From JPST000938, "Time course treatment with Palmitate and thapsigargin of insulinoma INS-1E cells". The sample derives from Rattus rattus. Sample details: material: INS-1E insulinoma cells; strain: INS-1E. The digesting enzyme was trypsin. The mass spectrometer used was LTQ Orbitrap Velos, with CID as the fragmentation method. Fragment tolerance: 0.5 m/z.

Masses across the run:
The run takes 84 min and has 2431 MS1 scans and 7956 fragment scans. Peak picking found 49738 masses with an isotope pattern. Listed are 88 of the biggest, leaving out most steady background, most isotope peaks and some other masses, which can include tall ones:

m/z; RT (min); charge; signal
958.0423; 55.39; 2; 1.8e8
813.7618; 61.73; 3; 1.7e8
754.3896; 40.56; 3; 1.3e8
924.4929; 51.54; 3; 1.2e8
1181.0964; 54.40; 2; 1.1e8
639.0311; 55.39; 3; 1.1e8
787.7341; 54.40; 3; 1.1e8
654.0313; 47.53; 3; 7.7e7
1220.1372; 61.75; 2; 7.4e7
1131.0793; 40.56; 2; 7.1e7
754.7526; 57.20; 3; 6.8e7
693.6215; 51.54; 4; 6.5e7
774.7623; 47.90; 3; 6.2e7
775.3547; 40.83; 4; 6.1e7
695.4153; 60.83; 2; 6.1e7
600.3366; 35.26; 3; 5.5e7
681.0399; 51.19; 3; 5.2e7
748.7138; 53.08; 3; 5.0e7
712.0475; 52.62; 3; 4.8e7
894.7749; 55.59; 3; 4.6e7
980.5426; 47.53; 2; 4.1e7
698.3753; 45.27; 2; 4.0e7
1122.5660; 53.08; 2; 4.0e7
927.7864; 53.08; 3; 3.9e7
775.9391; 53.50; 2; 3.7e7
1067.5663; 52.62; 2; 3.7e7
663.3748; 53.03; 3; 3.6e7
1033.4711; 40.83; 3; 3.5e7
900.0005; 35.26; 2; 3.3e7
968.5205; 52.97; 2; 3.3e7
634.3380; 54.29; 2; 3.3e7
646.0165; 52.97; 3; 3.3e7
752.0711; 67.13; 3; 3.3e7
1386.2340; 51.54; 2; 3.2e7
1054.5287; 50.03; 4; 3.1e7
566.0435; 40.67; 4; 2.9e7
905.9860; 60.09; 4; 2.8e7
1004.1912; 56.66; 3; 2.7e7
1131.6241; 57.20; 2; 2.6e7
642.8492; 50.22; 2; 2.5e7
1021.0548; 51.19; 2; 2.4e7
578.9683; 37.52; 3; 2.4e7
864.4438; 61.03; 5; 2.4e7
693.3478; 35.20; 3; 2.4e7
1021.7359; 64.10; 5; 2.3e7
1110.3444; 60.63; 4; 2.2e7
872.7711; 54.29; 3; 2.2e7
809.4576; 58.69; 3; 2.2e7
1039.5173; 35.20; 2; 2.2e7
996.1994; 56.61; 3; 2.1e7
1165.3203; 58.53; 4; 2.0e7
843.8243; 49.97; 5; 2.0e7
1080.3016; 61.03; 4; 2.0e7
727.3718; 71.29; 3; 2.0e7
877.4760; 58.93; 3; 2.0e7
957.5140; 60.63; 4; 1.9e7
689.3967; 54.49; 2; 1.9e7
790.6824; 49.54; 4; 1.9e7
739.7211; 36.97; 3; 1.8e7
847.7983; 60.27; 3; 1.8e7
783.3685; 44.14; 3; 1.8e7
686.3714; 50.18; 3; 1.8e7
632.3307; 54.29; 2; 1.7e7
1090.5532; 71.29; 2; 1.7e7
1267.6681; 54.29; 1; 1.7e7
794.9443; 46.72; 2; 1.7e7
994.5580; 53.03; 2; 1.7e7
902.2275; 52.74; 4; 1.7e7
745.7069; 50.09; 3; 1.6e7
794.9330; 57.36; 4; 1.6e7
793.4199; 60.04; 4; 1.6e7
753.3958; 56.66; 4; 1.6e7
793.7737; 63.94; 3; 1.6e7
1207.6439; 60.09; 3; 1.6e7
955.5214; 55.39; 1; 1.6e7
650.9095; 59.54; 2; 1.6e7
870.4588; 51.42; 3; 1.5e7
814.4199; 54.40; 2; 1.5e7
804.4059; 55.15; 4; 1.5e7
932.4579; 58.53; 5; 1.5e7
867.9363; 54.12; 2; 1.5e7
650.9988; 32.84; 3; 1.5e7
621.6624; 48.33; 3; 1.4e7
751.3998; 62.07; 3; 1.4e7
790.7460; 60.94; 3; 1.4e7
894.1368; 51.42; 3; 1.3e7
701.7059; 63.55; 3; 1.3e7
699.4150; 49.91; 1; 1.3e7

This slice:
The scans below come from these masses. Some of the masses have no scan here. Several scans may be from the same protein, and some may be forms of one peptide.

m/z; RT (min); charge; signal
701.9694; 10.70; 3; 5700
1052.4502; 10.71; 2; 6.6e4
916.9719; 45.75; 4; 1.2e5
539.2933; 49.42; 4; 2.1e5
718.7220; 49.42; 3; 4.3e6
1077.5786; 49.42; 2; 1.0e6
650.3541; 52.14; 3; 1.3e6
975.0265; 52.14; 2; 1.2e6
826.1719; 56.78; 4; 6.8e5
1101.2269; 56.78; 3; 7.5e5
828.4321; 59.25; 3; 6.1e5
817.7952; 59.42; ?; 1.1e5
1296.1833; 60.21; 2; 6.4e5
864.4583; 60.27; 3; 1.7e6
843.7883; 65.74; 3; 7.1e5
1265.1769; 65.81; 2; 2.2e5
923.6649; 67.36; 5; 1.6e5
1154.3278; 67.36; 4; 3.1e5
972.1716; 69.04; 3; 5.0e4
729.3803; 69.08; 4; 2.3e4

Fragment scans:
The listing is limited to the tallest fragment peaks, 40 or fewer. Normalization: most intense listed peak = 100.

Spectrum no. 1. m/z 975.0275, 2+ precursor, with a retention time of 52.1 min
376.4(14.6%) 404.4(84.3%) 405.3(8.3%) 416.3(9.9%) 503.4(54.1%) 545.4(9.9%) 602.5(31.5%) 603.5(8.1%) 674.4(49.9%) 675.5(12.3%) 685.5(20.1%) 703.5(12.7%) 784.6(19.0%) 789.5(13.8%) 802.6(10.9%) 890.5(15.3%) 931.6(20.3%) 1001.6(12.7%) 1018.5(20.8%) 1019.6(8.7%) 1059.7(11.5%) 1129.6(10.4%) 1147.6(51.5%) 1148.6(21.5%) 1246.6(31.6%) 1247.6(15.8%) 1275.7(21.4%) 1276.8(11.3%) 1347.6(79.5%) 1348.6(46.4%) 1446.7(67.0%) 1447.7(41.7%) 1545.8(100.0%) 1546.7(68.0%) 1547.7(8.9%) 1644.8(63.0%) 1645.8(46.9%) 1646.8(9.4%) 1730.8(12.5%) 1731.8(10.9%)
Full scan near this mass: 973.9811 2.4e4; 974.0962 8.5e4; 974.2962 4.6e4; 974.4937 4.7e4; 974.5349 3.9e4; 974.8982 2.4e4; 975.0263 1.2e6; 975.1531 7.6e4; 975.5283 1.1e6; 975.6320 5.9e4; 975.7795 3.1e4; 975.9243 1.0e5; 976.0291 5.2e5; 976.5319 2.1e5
Sequences that fit:
  [iTRAQ8plex]-VVVTVEQTDEELQR: firm, 99%
Peak annotations: a1 = 376.4 | b1 = 404.4 | b1 isotope = 405.3 | y3 = 416.3 | b2 = 503.4 | y4 = 545.4 | b3 = 602.5 | b3 isotope = 603.5 | y5 = 674.4 | y5 isotope = 675.5 | b4-H2O = 685.5 | b4 = 703.5 | b5-H2O = 784.6 | y6 = 789.5 | b5 = 802.6 | y7 = 890.5 | b6 = 931.6 | y8-NH3 = 1001.6 | y8 = 1018.5 | y8 isotope = 1019.6 | b7 = 1059.7 | y9-H2O = 1129.6 | y9 = 1147.6 | y9 isotope = 1148.6 | y10 = 1246.6 | y10 isotope = 1247.6 | b9 = 1275.7 | b9 isotope = 1276.8 | y11 = 1347.6 | y11 isotope = 1348.6 | y12 = 1446.7 | y12 isotope = 1447.7 | y13 = 1545.8 | y13 isotope = 1546.7

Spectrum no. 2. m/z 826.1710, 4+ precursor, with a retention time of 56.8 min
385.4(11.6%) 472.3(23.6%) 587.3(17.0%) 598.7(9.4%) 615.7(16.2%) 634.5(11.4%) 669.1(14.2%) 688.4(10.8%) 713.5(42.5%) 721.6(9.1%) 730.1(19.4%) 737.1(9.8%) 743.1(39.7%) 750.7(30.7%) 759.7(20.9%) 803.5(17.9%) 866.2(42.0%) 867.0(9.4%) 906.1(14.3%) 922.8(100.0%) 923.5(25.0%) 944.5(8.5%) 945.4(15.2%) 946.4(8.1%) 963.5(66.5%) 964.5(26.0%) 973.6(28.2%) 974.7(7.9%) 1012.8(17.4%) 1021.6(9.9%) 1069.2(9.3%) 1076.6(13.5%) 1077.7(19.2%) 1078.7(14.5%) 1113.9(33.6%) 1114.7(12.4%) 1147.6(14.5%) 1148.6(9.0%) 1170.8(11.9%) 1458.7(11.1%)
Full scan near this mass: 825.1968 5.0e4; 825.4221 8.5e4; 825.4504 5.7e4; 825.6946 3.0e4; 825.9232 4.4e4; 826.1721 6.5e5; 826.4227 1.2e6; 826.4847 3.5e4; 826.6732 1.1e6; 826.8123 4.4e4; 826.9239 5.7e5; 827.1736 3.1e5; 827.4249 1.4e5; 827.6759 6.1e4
Sequences that fit:
  [iTRAQ8plex]-ADHQPLTEASYVNLPTIALC[Carbamidomethyl]N[Deamidated]TDSPLR: firm, 98%
Peak annotations: y3 = 385.4 | y4 = 472.3 | y5 = 587.3 | b8++ = 598.7 | b9++ = 634.5 | y6 = 688.4 | y13++ = 730.1 | b11++ = 759.7 | y7 = 803.5 | b13++ = 866.2 | b14++ = 922.8 | y8-H2O = 945.4 | y8 = 963.5 | y8 isotope = 964.5 | b16-H2O++ = 1012.8 | b16++ = 1021.6 | b17-H2O++ = 1069.2 | y9 = 1076.6 | b18++ = 1113.9 | y10 = 1147.6 | y10 isotope = 1148.6 | y13 = 1458.7

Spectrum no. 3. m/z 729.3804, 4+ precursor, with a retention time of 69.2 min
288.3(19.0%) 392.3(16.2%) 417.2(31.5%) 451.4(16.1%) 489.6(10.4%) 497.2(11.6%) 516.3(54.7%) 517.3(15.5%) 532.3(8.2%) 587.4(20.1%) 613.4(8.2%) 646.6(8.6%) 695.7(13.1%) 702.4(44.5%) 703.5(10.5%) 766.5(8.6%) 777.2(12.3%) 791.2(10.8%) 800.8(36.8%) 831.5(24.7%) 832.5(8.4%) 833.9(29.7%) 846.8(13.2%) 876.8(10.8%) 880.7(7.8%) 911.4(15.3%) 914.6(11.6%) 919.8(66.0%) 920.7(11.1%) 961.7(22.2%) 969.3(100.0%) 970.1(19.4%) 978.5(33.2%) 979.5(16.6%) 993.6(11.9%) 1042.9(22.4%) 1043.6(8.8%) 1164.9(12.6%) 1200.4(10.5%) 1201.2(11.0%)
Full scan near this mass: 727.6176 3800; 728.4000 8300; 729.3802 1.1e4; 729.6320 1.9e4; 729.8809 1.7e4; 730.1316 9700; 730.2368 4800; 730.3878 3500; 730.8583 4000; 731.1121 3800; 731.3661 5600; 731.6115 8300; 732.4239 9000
Sequences that fit:
  NLSFNITEDELK[iTRAQ8plex]EVFEDAVEIR: good, 90%
Peak annotations: y2 = 288.3 | y3 = 417.2 | y4 = 516.3 | y4 isotope = 517.3 | y5 = 587.4 | y6 = 702.4 | y6 isotope = 703.5 | y7 = 831.5 | y7 isotope = 832.5 | y12++ = 876.8 | b13++ = 919.8 | b14++ = 969.3 | y8 = 978.5 | y8 isotope = 979.5 | b15++ = 1042.9 | b17++ = 1164.9 | b18++ = 1200.4

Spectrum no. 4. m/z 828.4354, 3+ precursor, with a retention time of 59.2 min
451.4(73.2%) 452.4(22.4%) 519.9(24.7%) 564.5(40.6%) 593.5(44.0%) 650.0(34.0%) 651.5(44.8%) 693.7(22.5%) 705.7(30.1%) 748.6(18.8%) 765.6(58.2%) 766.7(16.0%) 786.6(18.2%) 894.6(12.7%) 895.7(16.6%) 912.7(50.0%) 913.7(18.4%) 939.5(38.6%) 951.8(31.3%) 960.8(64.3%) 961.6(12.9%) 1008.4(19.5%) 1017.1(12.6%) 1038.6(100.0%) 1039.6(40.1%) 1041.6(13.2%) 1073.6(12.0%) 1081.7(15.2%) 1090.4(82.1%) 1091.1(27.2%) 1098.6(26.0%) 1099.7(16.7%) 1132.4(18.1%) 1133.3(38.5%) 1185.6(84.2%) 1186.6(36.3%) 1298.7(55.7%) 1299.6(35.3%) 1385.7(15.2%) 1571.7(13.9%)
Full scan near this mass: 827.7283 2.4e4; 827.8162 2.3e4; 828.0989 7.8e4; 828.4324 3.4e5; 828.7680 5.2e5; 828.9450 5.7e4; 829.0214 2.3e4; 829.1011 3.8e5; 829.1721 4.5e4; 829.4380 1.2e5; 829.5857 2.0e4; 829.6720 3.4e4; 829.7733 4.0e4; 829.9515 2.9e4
Sequences that fit:
  [iTRAQ8plex]-FDGGEEVFLSGEFNSLK[iTRAQ8plex]: firm, 99%
Peak annotations: y1 = 451.4 | b7++ = 519.9 | y2 = 564.5 | y8++ or b8++ = 593.5 | y9++ or b9++ = 650.0 | y3 = 651.5 | b10++ = 693.7 | y4-NH3 = 748.6 | y4 = 765.6 | y4 isotope = 766.7 | b12++ = 786.6 | y5-H2O = 894.6 | y5-NH3 = 895.7 | y5 = 912.7 | y5 isotope = 913.7 | b6 = 939.5 | b15-H2O++ = 951.8 | b15++ = 960.8 | b7 = 1038.6 | b7 isotope = 1039.6 | y6 = 1041.6 | y7-NH3 = 1081.7 | y7 = 1098.6 | y7 isotope = 1099.7 | y8 or b8 = 1185.6 | b9 or y9 = 1298.7 | b10 = 1385.7 | b12 = 1571.7

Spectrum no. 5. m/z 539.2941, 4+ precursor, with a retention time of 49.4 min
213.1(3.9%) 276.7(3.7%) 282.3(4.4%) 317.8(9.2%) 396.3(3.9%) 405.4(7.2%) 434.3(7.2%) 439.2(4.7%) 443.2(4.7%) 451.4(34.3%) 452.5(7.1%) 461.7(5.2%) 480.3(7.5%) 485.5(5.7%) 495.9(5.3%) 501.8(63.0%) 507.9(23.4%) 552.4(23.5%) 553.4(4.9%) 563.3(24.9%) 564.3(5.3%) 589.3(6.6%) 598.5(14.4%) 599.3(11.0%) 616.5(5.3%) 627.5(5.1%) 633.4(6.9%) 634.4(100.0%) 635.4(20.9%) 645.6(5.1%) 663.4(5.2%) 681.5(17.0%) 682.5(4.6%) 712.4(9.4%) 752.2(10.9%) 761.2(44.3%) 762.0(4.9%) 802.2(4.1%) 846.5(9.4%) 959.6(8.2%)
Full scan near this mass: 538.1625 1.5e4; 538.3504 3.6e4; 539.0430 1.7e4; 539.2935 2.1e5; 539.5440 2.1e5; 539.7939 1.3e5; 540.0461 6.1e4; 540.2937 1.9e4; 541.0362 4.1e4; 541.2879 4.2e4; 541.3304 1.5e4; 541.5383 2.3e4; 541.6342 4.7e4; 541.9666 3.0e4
Sequences that fit:
  [iTRAQ8plex]-EEAPDILC[Carbamidomethyl]LQETK[iTRAQ8plex]: firm, 99%
Peak annotations: b3++ = 317.8 | y4++ = 405.4 | y1 = 451.4 | y1 isotope = 452.5 | b6++ = 480.3 | y2 = 552.4 | y2 isotope = 553.4 | b2 = 563.3 | b2 isotope = 564.3 | y7++ = 598.5 | b3 = 634.4 | b3 isotope = 635.4 | y3-H2O = 663.4 | y3 = 681.5 | y3 isotope = 682.5 | y9++ = 712.4 | y10-H2O++ = 752.2 | y10++ = 761.2 | b11++ = 802.2 | b5 = 846.5 | b6 = 959.6

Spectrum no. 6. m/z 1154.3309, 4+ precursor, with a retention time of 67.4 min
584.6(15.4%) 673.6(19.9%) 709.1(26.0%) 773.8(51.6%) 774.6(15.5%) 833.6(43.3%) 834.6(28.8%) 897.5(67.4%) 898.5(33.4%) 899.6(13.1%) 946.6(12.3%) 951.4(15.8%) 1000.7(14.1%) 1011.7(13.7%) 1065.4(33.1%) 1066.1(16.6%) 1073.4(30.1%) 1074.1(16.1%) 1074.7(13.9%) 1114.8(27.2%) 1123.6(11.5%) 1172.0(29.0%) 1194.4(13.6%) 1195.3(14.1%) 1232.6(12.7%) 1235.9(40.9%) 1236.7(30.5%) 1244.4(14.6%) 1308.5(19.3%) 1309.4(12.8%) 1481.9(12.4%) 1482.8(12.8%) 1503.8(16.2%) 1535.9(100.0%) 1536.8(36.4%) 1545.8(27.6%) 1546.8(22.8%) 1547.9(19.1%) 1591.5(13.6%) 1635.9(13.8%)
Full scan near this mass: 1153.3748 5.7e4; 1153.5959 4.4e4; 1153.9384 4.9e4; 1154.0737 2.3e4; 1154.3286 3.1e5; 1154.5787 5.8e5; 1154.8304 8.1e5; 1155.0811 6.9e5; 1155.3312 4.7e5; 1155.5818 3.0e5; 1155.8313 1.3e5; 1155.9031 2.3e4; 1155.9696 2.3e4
Sequences that fit:
  [iTRAQ8plex]-M[Oxidation]RPLDAVELAEPEEVEVLEPEEDFEQFLLPVIHEM[Oxidation]R: good, 90%
Peak annotations: b9++ = 673.6 | b10++ = 709.1 | b11++ = 773.8 | y7 = 897.5 | y7 isotope = 898.5 | b15++ = 1000.7 | b16++ = 1065.4 | y17++ = 1073.4 | b17++ = 1114.8 | y9 = 1123.6 | y19++ = 1194.4 | b8 = 1232.6 | b19++ = 1235.9 | y21++ = 1308.5 | b11 = 1545.8 | b11 isotope = 1546.8

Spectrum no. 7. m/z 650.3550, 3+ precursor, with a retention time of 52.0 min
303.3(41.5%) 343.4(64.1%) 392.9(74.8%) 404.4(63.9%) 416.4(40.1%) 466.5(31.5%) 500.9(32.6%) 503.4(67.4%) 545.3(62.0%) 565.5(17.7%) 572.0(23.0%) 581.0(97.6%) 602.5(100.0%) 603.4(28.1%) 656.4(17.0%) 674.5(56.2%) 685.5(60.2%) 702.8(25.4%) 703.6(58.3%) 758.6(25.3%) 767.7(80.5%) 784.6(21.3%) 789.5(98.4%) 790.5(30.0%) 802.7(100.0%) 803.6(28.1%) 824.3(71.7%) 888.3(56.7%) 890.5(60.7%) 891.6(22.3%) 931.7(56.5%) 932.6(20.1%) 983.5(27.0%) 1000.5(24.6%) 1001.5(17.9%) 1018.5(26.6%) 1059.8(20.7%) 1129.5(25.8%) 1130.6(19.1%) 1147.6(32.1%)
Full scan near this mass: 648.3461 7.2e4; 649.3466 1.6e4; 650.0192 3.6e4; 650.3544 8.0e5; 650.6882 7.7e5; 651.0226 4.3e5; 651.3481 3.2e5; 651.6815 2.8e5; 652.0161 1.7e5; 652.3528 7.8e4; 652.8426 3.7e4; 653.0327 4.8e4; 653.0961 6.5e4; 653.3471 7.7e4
Same neutral mass as scan 1, at another charge and at about the same time. Shared peaks include scan 1's b7, y3, y4, y5, y6, y7, y8 and y9.
Sequences that fit:
  [iTRAQ8plex]-VVVTVEQTDEELQR: firm, 99%
Peak annotations: y2 = 303.3 | b1 = 404.4 | y3 = 416.4 | b2 = 503.4 | y4 = 545.3 | y9-H2O++ = 565.5 | b8-H2O++ = 572.0 | b8++ = 581.0 | b3 = 602.5 | b3 isotope = 603.4 | y5-H2O = 656.4 | y5 = 674.5 | b4-H2O = 685.5 | b10++ = 702.8 | b4 = 703.6 | b11-H2O++ = 758.6 | b11++ = 767.7 | b5-H2O = 784.6 | y6 = 789.5 | y6 isotope = 790.5 | b5 = 802.7 | b5 isotope = 803.6 | b12++ = 824.3 | b13++ = 888.3 | y7 = 890.5 | y7 isotope = 891.6 | b6 = 931.7 | b6 isotope = 932.6 | y8-H2O = 1000.5 | y8-H2O isotope = 1001.5 | y8 = 1018.5 | b7 = 1059.8 | y9 = 1147.6

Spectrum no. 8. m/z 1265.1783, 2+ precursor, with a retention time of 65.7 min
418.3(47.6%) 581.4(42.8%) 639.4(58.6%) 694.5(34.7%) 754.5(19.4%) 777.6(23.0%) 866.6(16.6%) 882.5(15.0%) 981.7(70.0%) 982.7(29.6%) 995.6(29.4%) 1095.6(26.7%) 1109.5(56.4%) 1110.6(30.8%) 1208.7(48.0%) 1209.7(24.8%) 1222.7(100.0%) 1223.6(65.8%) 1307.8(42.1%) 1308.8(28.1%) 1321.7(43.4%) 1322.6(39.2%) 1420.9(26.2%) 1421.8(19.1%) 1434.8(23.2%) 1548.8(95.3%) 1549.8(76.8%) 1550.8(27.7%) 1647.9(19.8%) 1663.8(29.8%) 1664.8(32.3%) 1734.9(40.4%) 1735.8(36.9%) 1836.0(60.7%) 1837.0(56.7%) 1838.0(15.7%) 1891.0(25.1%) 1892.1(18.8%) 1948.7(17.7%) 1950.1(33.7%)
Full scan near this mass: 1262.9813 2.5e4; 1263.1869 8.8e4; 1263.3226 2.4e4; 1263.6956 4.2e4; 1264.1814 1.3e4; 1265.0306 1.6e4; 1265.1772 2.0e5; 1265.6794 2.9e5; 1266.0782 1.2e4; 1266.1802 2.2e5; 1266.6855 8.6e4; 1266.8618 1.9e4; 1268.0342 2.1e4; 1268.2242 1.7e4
Sequences that fit:
  [iTRAQ8plex]-IYLTADNLVLNLQDESFTR: firm, 99%
Peak annotations: b1 = 418.3 | b2 = 581.4 | y5 = 639.4 | b3 = 694.5 | y6 = 754.5 | b4-H2O = 777.6 | b5 = 866.6 | y7 = 882.5 | b6 = 981.7 | b6 isotope = 982.7 | y8 = 995.6 | b7 = 1095.6 | y9 = 1109.5 | y9 isotope = 1110.6 | b8 = 1208.7 | b8 isotope = 1209.7 | y10 = 1222.7 | y10 isotope = 1223.6 | b9 = 1307.8 | b9 isotope = 1308.8 | y11 = 1321.7 | y11 isotope = 1322.6 | b10 = 1420.9 | b10 isotope = 1421.8 | y12 = 1434.8 | y13 = 1548.8 | y13 isotope = 1549.8 | b12 = 1647.9 | y14 = 1663.8 | y14 isotope = 1664.8 | y15 = 1734.9 | y15 isotope = 1735.8 | y16 = 1836.0 | y16 isotope = 1837.0 | b14 = 1891.0 | b14 isotope = 1892.1

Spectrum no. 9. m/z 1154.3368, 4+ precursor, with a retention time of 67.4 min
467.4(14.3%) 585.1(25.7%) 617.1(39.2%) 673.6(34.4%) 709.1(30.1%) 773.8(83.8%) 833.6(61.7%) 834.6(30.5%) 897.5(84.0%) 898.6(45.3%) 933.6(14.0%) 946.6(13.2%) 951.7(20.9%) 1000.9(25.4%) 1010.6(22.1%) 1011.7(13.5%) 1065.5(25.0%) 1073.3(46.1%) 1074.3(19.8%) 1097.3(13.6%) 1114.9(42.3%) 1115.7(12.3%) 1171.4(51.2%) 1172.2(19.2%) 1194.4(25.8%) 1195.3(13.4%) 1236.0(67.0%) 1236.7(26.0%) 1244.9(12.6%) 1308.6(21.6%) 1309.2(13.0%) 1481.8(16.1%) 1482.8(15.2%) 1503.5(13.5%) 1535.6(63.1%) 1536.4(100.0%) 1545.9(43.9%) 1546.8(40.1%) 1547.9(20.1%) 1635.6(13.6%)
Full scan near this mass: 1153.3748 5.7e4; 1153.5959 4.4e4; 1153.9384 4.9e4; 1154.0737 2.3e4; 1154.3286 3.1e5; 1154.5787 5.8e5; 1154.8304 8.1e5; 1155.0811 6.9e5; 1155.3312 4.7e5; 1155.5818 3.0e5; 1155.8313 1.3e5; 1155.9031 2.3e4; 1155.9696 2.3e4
The same precursor as scan 6 and at about the same time. Shared peaks include scan 6's b15++, b16++, b17++, b19++, y7, y17++, y19++ and y21++.
Sequences that fit:
  [iTRAQ8plex]-M[Oxidation]RPLDAVELAEPEEVEVLEPEEDFEQFLLPVIHEM[Oxidation]R: good, 90%
Peak annotations: b5++ = 467.4 | b8++ = 617.1 | b9++ = 673.6 | b10++ = 709.1 | b11++ = 773.8 | y7 = 897.5 | y7 isotope = 898.6 | b5 = 933.6 | b15++ = 1000.9 | y8 = 1010.6 | y8 isotope = 1011.7 | b16++ = 1065.5 | y17++ = 1073.3 | b17++ = 1114.9 | b18++ or y29+++ = 1171.4 | y19++ = 1194.4 | b19++ = 1236.0 | y21++ = 1308.6 | y25++ = 1535.6 | b11 = 1545.9 | b11 isotope = 1546.8 | y27++ = 1635.6

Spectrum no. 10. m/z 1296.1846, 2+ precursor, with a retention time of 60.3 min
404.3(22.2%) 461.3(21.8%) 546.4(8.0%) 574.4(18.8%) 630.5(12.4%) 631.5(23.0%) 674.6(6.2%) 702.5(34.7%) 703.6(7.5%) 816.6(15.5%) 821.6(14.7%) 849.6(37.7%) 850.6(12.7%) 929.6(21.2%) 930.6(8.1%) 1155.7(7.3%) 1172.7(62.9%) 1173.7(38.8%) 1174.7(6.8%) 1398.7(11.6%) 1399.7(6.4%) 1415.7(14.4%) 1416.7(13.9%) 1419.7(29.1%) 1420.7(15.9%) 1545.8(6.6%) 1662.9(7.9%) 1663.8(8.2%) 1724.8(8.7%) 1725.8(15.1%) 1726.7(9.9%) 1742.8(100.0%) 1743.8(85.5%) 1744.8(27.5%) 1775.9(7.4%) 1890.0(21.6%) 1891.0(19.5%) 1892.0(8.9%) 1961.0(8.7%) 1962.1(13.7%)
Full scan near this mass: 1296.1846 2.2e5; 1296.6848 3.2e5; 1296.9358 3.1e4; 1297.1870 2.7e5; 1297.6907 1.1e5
Sequences that fit:
  [iTRAQ8plex]-VGIGAFPTEQDNEIGELLQTR: firm, 99%
Peak annotations: y3 or b1 = 404.3 | b2 = 461.3 | a3 = 546.4 | b3 = 574.4 | y5 = 630.5 | b4 = 631.5 | a5 = 674.6 | b5 = 702.5 | b5 isotope = 703.6 | y7 = 816.6 | a6 = 821.6 | b6 = 849.6 | b6 isotope = 850.6 | y8 = 929.6 | y8 isotope = 930.6 | y10-NH3 = 1155.7 | y10 = 1172.7 | y10 isotope = 1173.7 | y12-NH3 = 1398.7 | y12-NH3 isotope = 1399.7 | y12 = 1415.7 | y12 isotope = 1416.7 | b11 = 1419.7 | b11 isotope = 1420.7 | b13 = 1662.9 | b13 isotope = 1663.8 | y15-H2O = 1724.8 | y15 = 1742.8 | y15 isotope = 1743.8 | b14 = 1775.9 | y16 = 1890.0 | y16 isotope = 1891.0 | y17 = 1961.0 | b16 = 1962.1

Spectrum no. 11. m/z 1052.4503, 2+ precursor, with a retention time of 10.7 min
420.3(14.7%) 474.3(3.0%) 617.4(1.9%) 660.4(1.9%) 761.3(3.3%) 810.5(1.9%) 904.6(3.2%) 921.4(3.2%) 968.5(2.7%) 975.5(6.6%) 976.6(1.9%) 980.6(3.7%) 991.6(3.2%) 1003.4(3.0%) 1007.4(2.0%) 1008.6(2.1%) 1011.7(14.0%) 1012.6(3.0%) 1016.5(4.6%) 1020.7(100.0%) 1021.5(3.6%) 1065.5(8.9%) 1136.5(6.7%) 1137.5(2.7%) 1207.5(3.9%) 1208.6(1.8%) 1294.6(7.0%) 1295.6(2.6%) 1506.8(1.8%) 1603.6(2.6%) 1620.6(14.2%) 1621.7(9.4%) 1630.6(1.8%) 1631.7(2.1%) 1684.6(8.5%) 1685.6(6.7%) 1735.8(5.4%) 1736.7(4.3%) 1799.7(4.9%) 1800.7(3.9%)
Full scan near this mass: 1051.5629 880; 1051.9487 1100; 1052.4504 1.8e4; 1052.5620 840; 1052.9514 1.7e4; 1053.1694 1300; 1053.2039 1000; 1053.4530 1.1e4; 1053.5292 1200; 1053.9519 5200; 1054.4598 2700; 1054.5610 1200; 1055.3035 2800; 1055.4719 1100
Sequences that fit:
  [iTRAQ8plex]-DGGM[Oxidation]ESAAGSC[Carbamidomethyl]TGEQGNR: firm, 99%
Peak annotations: b1 = 420.3 | y4 = 474.3 | y6 = 660.4 | y7 = 761.3 | y8 = 921.4 | b7 = 968.5 | y9 = 1008.6 | y10 = 1065.5 | y11 = 1136.5 | y11 isotope = 1137.5 | y12 = 1207.5 | y12 isotope = 1208.6 | y13 = 1294.6 | y13 isotope = 1295.6 | b14 = 1630.6 | b14 isotope = 1631.7 | y17 = 1684.6 | y17 isotope = 1685.6

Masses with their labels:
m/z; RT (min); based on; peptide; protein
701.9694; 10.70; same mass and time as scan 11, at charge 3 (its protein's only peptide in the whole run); [iTRAQ8plex]-DGGM[Oxidation]ESAAGSC[Carbamidomethyl]TGEQGNR; Zfp92 (rests on one peptide)
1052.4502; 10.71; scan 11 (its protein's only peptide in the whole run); [iTRAQ8plex]-DGGM[Oxidation]ESAAGSC[Carbamidomethyl]TGEQGNR; Zfp92 (rests on one peptide)
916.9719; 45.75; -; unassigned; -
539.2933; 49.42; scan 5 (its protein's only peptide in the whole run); [iTRAQ8plex]-EEAPDILC[Carbamidomethyl]LQETK[iTRAQ8plex]; Apex1 (rests on one peptide)
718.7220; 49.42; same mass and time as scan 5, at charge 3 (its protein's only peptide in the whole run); [iTRAQ8plex]-EEAPDILC[Carbamidomethyl]LQETK[iTRAQ8plex]; Apex1 (rests on one peptide)
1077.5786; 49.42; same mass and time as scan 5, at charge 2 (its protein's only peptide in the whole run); [iTRAQ8plex]-EEAPDILC[Carbamidomethyl]LQETK[iTRAQ8plex]; Apex1 (rests on one peptide)
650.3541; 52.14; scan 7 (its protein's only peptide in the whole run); [iTRAQ8plex]-VVVTVEQTDEELQR; Sptlc1 (rests on one peptide)
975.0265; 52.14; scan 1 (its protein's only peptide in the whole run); [iTRAQ8plex]-VVVTVEQTDEELQR; Sptlc1 (rests on one peptide)
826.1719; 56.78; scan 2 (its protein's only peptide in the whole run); [iTRAQ8plex]-ADHQPLTEASYVNLPTIALC[Carbamidomethyl]N[Deamidated]TDSPLR; Rpsa (rests on one peptide)
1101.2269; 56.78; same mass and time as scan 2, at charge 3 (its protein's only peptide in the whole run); [iTRAQ8plex]-ADHQPLTEASYVNLPTIALC[Carbamidomethyl]N[Deamidated]TDSPLR; Rpsa (rests on one peptide)
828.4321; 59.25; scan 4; [iTRAQ8plex]-FDGGEEVFLSGEFNSLK[iTRAQ8plex]; Decr1
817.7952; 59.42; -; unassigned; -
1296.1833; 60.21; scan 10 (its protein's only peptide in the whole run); [iTRAQ8plex]-VGIGAFPTEQDNEIGELLQTR; Adss2 (rests on one peptide)
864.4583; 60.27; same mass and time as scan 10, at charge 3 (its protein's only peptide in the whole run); [iTRAQ8plex]-VGIGAFPTEQDNEIGELLQTR; Adss2 (rests on one peptide)
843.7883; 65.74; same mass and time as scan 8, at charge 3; [iTRAQ8plex]-IYLTADNLVLNLQDESFTR; Phb2
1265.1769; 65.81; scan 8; [iTRAQ8plex]-IYLTADNLVLNLQDESFTR; Phb2
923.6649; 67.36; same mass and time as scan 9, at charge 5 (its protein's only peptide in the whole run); [iTRAQ8plex]-M[Oxidation]RPLDAVELAEPEEVEVLEPEEDFEQFLLPVIHEM[Oxidation]R; Man2b2 (rests on one peptide)
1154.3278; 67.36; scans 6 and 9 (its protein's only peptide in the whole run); [iTRAQ8plex]-M[Oxidation]RPLDAVELAEPEEVEVLEPEEDFEQFLLPVIHEM[Oxidation]R; Man2b2 (rests on one peptide)
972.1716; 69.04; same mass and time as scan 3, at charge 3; NLSFNITEDELK[iTRAQ8plex]EVFEDAVEIR; Ncl
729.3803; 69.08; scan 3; NLSFNITEDELK[iTRAQ8plex]EVFEDAVEIR; Ncl